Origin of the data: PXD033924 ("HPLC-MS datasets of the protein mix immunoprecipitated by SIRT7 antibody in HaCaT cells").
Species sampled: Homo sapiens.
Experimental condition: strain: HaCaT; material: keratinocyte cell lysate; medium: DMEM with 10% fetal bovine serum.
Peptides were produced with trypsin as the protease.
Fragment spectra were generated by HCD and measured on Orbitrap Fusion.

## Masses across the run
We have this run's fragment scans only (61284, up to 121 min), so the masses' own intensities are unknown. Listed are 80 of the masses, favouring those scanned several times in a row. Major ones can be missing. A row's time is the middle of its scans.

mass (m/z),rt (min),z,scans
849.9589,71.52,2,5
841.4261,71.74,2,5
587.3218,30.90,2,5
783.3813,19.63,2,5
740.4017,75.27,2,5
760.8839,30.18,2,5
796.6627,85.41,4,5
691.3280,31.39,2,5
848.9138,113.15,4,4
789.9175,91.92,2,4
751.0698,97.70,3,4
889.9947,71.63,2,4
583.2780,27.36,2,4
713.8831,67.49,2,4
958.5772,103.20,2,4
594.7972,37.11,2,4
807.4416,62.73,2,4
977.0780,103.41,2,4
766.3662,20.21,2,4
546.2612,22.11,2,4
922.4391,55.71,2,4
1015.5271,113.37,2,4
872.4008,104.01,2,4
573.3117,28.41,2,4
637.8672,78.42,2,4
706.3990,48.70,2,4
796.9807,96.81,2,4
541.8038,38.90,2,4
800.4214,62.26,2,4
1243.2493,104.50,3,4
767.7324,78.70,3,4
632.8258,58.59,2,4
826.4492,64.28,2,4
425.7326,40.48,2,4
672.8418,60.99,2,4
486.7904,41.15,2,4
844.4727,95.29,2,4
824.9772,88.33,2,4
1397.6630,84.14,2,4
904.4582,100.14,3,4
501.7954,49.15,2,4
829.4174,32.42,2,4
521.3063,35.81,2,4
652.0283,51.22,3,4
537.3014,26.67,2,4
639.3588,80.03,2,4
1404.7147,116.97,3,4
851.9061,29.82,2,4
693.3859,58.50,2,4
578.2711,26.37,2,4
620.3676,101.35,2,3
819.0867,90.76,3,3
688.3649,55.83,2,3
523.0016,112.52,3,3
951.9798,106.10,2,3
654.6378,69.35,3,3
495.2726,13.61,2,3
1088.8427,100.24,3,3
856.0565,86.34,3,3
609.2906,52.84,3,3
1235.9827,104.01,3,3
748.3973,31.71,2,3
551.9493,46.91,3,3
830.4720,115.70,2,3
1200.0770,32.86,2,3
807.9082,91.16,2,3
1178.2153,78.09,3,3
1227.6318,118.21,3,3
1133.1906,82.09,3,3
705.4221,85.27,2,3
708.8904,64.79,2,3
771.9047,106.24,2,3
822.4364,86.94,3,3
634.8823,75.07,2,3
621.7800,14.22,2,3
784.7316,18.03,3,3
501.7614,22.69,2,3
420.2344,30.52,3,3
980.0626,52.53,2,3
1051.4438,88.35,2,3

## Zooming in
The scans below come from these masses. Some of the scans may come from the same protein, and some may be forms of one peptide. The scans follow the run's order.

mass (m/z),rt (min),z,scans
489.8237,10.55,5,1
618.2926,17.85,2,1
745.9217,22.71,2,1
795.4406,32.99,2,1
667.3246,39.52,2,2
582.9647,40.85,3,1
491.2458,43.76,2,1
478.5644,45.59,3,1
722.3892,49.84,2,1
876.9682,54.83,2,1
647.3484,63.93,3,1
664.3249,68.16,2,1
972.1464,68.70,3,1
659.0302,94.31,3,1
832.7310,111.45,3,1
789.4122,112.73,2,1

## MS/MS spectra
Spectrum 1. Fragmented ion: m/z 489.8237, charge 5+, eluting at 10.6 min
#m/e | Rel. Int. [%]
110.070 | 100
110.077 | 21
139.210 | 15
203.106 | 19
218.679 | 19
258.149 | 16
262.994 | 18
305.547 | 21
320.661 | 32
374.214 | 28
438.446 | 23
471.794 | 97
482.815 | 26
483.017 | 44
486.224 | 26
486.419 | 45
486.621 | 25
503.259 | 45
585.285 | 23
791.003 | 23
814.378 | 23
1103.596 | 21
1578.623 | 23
Potential peptides:
1. QSGTHHTESSSHGQAVSSHEQAR (60%)
Source protein: Filaggrin (FLG, P20930), if the peptide is right
Peak assignments:
y3+: 374.214
y4+: 503.259
y5++: 320.661
y7+: 814.378
y11++: 585.285
parent-H2O^5: 486.224
parent-NH3^5: 486.419
immonium H: 110.070
parent-NH3^5 isotope: 486.621

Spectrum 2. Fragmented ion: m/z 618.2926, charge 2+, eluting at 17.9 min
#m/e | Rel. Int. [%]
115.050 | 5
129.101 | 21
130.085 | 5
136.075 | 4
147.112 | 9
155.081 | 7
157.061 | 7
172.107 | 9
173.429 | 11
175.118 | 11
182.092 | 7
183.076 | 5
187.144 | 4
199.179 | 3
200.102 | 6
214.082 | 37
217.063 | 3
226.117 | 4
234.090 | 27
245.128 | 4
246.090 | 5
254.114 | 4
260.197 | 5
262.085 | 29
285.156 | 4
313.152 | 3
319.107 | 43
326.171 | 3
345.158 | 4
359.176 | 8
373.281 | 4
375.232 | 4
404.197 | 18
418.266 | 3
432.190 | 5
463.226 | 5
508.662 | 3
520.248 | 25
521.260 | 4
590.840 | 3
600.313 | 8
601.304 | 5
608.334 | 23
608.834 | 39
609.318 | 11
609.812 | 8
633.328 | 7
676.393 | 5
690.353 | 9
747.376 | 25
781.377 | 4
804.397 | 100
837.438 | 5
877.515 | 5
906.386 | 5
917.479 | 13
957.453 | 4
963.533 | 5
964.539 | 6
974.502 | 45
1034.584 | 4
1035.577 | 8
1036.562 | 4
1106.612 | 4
Potential peptides: no reliable match

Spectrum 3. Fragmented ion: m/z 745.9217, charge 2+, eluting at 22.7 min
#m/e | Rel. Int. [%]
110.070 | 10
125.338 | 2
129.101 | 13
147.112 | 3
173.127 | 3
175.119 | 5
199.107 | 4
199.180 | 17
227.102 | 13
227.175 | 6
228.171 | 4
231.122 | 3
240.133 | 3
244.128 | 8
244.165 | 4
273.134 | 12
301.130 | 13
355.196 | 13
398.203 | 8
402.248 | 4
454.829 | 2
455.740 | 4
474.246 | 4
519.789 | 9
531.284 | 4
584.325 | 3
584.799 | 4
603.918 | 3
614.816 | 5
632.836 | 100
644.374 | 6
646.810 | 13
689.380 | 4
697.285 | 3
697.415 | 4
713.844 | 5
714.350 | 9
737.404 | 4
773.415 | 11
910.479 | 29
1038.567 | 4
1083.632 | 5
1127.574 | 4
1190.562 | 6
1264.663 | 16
Potential peptides:
1. LLPEKHEIENLR (99%)
Source protein: Inverted formin-2 (INF2, Q27J81)
Peak assignments:
y1+: 175.119
y3+: 402.248
y4+: 531.284
y5+: 644.374
y6+: 773.415
y7+: 910.479
y7++: 455.740
y8+: 1038.567
y8++: 519.789
y10+: 1264.663
y10++: 632.836
y11++: 689.380
b2+: 227.175
a2+: 199.180
parent-NH3++: 737.404
int(PE-CO): 199.107
int(PE): 227.102
int(PEK): 355.196
immonium H: 110.070

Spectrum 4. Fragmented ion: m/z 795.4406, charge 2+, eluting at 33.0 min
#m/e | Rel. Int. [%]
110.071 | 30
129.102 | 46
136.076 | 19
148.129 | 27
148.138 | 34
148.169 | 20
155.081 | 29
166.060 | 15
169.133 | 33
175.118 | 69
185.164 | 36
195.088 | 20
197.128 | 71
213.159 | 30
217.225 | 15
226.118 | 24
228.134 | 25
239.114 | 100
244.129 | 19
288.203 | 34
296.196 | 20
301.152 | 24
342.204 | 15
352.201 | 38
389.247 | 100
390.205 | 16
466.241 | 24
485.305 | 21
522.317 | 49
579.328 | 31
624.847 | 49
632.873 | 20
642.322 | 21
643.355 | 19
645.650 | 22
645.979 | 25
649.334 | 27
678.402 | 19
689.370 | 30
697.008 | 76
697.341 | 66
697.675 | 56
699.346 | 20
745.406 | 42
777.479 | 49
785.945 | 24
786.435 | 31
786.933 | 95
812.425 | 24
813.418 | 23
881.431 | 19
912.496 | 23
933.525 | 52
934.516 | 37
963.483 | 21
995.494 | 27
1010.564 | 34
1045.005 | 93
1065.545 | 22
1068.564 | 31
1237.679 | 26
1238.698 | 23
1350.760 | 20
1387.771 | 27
Potential peptides:
1. LVELNEDVRPHIR (99%)
Source protein: CTD small phosphatase-like protein 2 (CTDSPL2, Q05D32)
Peak assignments:
y1+: 175.118
y2+: 288.203
y4+: 522.317
y5+: 678.402
y6+: 777.479
y6++: 389.247
y10++: 624.847
y11++: 689.370
b2+: 213.159
b3+: 342.204
b9+: 1068.564
a2+: 185.164
parent-H2O++: 786.435
parent-NH3++: 786.933
immonium H: 110.071

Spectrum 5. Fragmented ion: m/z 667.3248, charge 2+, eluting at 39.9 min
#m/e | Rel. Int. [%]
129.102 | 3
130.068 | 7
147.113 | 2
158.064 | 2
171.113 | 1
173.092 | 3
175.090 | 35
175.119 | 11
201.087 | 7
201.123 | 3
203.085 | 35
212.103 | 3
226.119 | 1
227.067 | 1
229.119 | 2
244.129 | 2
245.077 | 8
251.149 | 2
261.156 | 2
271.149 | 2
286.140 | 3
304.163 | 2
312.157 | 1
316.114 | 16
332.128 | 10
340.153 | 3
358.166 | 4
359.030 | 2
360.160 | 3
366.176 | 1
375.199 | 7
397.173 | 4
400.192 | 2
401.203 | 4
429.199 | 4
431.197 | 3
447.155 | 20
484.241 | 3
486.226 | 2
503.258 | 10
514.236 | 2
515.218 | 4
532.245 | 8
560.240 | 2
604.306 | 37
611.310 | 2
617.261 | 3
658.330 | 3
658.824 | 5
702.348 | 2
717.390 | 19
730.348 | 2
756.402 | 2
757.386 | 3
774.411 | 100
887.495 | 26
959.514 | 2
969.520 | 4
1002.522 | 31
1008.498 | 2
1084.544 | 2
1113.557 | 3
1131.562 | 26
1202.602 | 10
Potential peptides: no reliable match

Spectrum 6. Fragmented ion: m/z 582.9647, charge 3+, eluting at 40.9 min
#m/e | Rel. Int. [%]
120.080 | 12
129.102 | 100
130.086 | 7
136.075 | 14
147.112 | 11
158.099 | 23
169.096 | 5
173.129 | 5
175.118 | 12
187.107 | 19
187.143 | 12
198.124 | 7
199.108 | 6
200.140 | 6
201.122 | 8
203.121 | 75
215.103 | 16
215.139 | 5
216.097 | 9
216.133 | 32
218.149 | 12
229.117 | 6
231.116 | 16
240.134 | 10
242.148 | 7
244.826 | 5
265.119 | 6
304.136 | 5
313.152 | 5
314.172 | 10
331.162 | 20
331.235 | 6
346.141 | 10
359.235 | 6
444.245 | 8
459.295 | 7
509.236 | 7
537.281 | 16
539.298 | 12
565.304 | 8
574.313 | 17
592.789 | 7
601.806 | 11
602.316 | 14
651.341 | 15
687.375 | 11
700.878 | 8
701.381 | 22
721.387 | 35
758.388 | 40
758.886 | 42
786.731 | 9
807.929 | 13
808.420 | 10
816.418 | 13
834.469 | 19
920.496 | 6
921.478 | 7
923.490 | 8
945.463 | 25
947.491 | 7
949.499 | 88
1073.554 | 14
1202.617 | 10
Potential peptides:
1. MVDNFRPLQPLM[Oxidation]NR (75%)
Source protein: Carbonic anhydrase 5B, mitochondrial (CA5B, Q9Y2D0), if the peptide is right
Peak assignments:
y1+: 175.118
y7++: 444.245
y11++: 701.381
y12++: 758.886
y13++: 808.420
b2+: 231.116
b3+: 346.141
a2+: 203.121
immonium F: 120.080

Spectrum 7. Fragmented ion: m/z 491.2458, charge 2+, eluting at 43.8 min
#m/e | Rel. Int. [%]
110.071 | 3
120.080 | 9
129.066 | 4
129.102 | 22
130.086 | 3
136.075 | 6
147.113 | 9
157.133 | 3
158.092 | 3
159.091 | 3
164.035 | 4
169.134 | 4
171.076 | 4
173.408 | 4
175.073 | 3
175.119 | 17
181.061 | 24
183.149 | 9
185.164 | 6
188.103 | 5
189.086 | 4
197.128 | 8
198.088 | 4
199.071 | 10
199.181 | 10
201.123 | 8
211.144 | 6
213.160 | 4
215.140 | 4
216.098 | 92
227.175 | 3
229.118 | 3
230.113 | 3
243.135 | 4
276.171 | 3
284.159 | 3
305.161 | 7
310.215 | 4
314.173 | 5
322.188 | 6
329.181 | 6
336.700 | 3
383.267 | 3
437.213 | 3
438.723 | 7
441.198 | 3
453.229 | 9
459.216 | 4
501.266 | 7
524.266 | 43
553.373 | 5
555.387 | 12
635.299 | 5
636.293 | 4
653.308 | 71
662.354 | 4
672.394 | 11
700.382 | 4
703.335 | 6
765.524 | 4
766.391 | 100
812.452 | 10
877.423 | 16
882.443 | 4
Potential peptides:
1. SQIEAMFR (99%)
Source protein: Unhealthy ribosome biogenesis protein 2 homolog (URB2, Q14146)
Peak assignments:
y1+: 175.119
y2+: 322.188
y3+: 453.229
y4+: 524.266
y5+: 653.308
y6+: 766.391
b2+: 216.098
b3+: 329.181
y1-NH3+: 158.092
y2-NH3+: 305.161
y5-H2O+: 635.299
y7-NH3+: 877.423
y7-H2O++: 438.723
b2-H2O+: 198.088
b2-NH3+: 199.071
b4-NH3+: 441.198
a2+: 188.103
int(IE-CO): 215.140
int(IE): 243.135
int(IEA): 314.173
immonium F: 120.080

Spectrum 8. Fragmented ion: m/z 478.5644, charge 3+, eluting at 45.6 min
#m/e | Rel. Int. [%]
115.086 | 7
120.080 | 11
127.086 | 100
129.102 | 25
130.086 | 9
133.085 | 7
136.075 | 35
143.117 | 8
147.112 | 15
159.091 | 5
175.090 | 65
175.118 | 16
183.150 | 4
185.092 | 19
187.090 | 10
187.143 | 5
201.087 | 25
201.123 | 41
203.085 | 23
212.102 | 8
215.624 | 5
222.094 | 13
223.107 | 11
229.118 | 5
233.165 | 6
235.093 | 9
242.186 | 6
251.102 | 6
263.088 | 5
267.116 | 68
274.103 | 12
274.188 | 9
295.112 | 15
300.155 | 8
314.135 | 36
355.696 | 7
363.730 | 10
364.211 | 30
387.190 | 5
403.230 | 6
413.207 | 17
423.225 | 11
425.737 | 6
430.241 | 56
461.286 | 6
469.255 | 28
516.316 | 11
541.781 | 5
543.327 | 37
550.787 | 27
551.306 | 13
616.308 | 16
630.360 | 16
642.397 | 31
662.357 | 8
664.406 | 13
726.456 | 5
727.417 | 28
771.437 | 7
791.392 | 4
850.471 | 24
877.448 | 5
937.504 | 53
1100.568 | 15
Potential peptides:
1. AMMYSGELKFEK (99%)
Source protein: Inosine-5'-monophosphate dehydrogenase 2 (IMPDH2, P12268)
Peak assignments:
y1+: 147.112
y3+: 423.225
y5+: 664.406
y7+: 850.471
y7++: 425.737
y8+: 937.504
y8++: 469.255
y9+: 1100.568
y9++: 550.787
y10++: 616.308
b2+: 203.085
y1-H2O+: 129.102
y1-NH3+: 130.086
y9-H2O++: 541.781
a2+: 175.090
int(SGE): 274.103
int(GEL): 300.155
int(SGEL): 387.190
immonium F: 120.080
immonium Y: 136.075

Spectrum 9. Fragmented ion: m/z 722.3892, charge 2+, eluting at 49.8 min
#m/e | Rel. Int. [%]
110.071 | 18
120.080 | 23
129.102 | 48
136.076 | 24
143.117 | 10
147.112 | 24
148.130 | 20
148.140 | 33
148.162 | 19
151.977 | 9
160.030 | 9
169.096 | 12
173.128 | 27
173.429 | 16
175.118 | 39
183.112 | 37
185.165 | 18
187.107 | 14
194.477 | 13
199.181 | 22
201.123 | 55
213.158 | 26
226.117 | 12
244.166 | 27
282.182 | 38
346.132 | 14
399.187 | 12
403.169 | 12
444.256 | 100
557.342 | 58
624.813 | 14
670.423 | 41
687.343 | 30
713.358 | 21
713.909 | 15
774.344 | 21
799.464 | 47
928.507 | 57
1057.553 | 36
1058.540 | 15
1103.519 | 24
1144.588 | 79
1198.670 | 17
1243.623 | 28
Potential peptides:
1. VTVSEEEILPATR (99%)
Source protein: Beta/gamma crystallin domain-containing protein 1 (CRYBG1, Q9Y4K1)
Peak assignments:
y1+: 175.118
y4+: 444.256
y5+: 557.342
y6+: 670.423
y7+: 799.464
y8+: 928.507
y9+: 1057.553
y10+: 1144.588
b2+: 201.123
b7+: 774.344
b2-H2O+: 183.112
b3-H2O+: 282.182
a2+: 173.128
int(PA): 169.096
int(VS): 187.107

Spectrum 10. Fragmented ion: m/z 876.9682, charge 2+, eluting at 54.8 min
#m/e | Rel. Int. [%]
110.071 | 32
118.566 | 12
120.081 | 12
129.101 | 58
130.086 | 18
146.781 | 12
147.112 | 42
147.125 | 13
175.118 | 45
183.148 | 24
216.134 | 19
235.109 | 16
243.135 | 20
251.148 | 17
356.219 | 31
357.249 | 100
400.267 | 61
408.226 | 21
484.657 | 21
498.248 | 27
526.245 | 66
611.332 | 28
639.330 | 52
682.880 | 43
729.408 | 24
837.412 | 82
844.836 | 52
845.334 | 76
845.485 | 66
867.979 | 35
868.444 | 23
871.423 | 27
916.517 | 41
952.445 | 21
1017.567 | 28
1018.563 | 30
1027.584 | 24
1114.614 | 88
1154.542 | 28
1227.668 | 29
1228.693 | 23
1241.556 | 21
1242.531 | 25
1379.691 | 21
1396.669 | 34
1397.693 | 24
Potential peptides:
1. MSGLHISGGQSVLEPIK (90%)
Source protein: Zinc finger protein 638 (ZNF638, Q14966)
Peak assignments:
y1+: 147.112
y3+: 357.249
y10+: 1027.584
y11+: 1114.614
y13++: 682.880
b5+: 526.245
b6+: 639.330
b12+: 1154.542
b14+: 1396.669
y1-H2O+: 129.101
y1-NH3+: 130.086
a5+: 498.248
a6+: 611.332
parent-H2O++: 867.979
parent-NH3++: 868.444
immonium H: 110.071

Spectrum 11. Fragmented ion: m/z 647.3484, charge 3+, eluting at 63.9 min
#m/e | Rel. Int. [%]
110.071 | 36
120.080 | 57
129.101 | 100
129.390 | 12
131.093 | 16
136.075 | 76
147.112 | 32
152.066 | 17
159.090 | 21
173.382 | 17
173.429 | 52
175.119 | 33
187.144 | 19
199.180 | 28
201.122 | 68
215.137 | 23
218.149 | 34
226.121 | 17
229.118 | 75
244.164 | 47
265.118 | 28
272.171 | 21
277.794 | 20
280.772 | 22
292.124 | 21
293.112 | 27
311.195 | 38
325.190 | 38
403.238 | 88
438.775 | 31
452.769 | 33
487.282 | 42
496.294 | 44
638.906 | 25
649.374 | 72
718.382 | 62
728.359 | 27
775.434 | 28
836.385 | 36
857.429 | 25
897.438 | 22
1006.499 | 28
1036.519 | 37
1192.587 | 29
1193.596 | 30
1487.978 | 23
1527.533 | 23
Potential peptides:
1. LRLEHVGVSLTDDLMNK (99%)
Source protein: FAST kinase domain-containing protein 5, mitochondrial (FASTKD5, Q7L8L6)
Peak assignments:
y1+: 147.112
y7+: 836.385
y9+: 1036.519
y11+: 1192.587
b5+: 649.374
b5++: 325.190
b7++: 403.238
b8++: 452.769
b9++: 496.294
b13++: 718.382
y1-H2O+: 129.101
b9-H2O++: 487.282
immonium H: 110.071
y11+ isotope: 1193.596

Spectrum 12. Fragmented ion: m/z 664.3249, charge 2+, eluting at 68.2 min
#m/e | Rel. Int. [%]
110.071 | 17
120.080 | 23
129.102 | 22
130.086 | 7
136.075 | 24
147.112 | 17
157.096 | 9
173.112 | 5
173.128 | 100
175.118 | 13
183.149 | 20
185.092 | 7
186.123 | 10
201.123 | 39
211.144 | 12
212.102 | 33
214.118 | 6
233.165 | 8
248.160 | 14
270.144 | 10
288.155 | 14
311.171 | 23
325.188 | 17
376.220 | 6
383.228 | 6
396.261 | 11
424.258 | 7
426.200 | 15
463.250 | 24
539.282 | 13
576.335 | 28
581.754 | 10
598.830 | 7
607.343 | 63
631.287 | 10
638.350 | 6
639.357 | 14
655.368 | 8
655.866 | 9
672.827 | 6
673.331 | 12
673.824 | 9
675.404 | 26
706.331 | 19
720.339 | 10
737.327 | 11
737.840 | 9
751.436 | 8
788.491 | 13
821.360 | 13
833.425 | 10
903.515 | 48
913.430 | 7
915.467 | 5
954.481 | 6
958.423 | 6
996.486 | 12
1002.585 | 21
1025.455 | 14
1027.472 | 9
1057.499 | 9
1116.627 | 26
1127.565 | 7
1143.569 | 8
Potential peptides:
1. SPFYLDSLEEK (90%)
Source protein: Helicase SRCAP (SRCAP, Q6ZRS2)
Peak assignments:
y1+: 147.112
y6+: 720.339
y7+: 833.425
y8+: 996.486
b2+: 185.092
y1-H2O+: 129.102
y1-NH3+: 130.086
a2+: 157.096
immonium F: 120.080
immonium Y: 136.075
Apparently also in the isolation window: LPNVDLVLSQTK, 2+, precursor 663.89. Ions: b2+ 211.144, y2+ 248.160, b3+ 325.188, y3+ 376.220, b4+ 424.258, y4+ 463.250, b5+ 539.282, y5+ 576.335, y6+ 675.404, b7+ 751.436, y7+ 788.491, y8+ 903.515, y9+ 1002.585, y10+ 1116.627

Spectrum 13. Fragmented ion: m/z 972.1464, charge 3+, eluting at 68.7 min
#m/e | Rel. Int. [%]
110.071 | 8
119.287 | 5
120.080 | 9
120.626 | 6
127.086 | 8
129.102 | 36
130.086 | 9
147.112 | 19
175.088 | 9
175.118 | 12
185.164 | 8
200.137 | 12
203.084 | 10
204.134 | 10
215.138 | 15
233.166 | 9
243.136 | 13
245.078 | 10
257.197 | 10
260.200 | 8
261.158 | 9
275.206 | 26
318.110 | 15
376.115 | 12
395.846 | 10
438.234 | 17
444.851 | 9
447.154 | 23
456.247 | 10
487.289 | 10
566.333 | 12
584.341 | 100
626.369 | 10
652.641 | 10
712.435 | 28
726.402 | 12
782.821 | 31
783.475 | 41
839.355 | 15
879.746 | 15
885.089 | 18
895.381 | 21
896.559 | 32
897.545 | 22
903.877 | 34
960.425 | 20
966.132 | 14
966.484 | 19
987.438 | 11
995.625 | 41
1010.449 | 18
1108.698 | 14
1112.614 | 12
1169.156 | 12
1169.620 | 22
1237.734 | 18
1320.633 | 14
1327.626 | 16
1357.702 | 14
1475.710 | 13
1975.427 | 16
Potential peptides:
1. AMDEMN[Deamidated]GKEIEGEEIEIVLAKPPDKK (75%)
Source protein: Heterogeneous nuclear ribonucleoprotein R (HNRNPR, O43390), if the peptide is right
Peak assignments:
y1+: 147.112
y2+: 275.206
y4+: 487.289
y5+: 584.341
y6+: 712.435
y7+: 783.475
y8+: 896.559
y9+: 995.625
y10+: 1108.698
y11+: 1237.734
b2+: 203.084
b3+: 318.110
b4+: 447.154
b14++: 782.821
b15++: 839.355
b16++: 903.877
b17++: 960.425
b24++: 1320.633
y1-H2O+: 129.102
y1-NH3+: 130.086
y2-H2O+: 257.197
y5-H2O+: 566.333
a2+: 175.088
parent-H2O+++: 966.132
parent-NH3+++: 966.484
int(AK): 200.137
int(EI-CO): 215.138
int(EI): 243.136
int(DE): 245.078
int(MDE): 376.115
int(KPPD): 438.234

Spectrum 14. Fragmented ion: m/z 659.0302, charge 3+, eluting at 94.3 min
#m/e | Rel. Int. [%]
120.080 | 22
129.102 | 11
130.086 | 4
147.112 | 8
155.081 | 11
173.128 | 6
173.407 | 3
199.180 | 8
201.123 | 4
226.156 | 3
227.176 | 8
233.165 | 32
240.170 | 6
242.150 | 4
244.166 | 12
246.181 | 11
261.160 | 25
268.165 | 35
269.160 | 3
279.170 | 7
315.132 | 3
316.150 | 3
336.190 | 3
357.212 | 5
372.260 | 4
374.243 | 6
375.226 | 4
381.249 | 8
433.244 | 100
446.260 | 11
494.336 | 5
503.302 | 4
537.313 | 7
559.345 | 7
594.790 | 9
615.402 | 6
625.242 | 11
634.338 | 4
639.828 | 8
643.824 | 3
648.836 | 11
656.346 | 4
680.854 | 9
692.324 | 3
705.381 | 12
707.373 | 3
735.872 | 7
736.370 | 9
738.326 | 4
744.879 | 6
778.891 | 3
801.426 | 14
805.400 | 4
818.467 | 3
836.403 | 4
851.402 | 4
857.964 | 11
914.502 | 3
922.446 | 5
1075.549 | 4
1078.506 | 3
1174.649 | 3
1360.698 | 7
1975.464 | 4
Potential peptides:
1. FLILQGEVEQIAMMKPK (99%)
Source protein: Structural maintenance of chromosomes protein 4 (SMC4, Q9NTJ3)
Peak assignments:
y1+: 147.112
y2+: 244.166
y3+: 372.260
y4+: 503.302
y5+: 634.338
y6+: 705.381
y7+: 818.467
y9+: 1075.549
y10+: 1174.649
y12+: 1360.698
y12++: 680.854
y13++: 744.879
y14++: 801.426
y15++: 857.964
y16++: 914.502
b2+: 261.160
b3+: 374.243
y1-H2O+: 129.102
y1-NH3+: 130.086
y2-H2O+: 226.156
y11-NH3++: 643.824
y13-H2O++: 735.872
y13-NH3++: 736.370
a2+: 233.165
int(QGE): 315.132
immonium F: 120.080

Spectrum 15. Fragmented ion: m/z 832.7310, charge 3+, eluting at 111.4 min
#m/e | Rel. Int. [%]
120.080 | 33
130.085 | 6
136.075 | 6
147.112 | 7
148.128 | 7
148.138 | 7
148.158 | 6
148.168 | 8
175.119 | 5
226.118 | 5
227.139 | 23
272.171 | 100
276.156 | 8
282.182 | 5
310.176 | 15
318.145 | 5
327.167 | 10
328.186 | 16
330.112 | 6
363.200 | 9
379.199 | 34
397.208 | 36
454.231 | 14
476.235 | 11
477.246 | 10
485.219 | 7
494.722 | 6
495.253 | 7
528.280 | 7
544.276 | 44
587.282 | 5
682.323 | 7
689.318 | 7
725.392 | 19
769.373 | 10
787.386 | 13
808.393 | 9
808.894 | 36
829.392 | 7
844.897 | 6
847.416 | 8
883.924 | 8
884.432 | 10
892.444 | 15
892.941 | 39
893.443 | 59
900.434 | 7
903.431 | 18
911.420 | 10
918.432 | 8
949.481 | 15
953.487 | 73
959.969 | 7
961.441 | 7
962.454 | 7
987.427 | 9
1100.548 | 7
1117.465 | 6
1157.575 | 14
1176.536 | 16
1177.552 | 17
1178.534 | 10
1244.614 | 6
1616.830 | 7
Potential peptides:
1. QTEVETVM[Oxidation]SEVSGFPMPQLDPR picked at isotope +3 (90%)
Source protein: Bystin (BYSL, Q13895)
Peak assignments:
y1+: 175.119
y2+: 272.171
y6+: 725.392
y6++: 363.200
y8+: 953.487
y8++: 477.246
y9+: 1100.548
y10+: 1157.575
y11+: 1244.614
y16++: 903.431
b7+: 787.386
y15-H2O++: 844.897
b7-H2O+: 769.373
int(PQLD): 454.231
int(PMPQLD): 682.323
immonium F: 120.080

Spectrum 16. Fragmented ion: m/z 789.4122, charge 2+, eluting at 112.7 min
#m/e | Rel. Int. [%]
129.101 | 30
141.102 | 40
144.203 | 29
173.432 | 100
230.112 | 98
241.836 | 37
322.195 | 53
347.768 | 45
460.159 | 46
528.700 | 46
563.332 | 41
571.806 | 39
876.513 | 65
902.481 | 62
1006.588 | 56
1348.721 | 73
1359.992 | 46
Potential peptides:
1. TQDDIETVLQLFR (90%)
Source protein: KN motif and ankyrin repeat domain-containing protein 2 (KANK2, Q63ZY3)
Peak assignments:
y4+: 563.332
y7+: 876.513
y11+: 1348.721
b2+: 230.112
b4+: 460.159

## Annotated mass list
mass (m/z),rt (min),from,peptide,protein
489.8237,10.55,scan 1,QSGTHHTESSSHGQAVSSHEQAR (uncertain),"FLG, if the peptide is right"
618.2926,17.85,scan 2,unknown,-
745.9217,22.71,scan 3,LLPEKHEIENLR,INF2
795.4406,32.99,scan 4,LVELNEDVRPHIR,CTDSPL2
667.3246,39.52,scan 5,unknown,-
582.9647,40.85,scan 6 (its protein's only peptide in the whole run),MVDNFRPLQPLM[Oxidation]NR (uncertain),"CA5B, if the peptide is right (rests on one peptide)"
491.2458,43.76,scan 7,SQIEAMFR,URB2
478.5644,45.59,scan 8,AMMYSGELKFEK,IMPDH2
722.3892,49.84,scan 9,VTVSEEEILPATR,CRYBG1
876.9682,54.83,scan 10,MSGLHISGGQSVLEPIK,ZNF638
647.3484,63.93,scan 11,LRLEHVGVSLTDDLMNK,FASTKD5
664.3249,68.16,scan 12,SPFYLDSLEEK,SRCAP
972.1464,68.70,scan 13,AMDEMN[Deamidated]GKEIEGEEIEIVLAKPPDKK (uncertain),"HNRNPR, if the peptide is right"
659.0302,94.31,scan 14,FLILQGEVEQIAMMKPK,SMC4
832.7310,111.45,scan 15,QTEVETVM[Oxidation]SEVSGFPMPQLDPR picked at isotope +3,BYSL
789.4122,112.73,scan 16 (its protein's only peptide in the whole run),TQDDIETVLQLFR,KANK2 (rests on one peptide)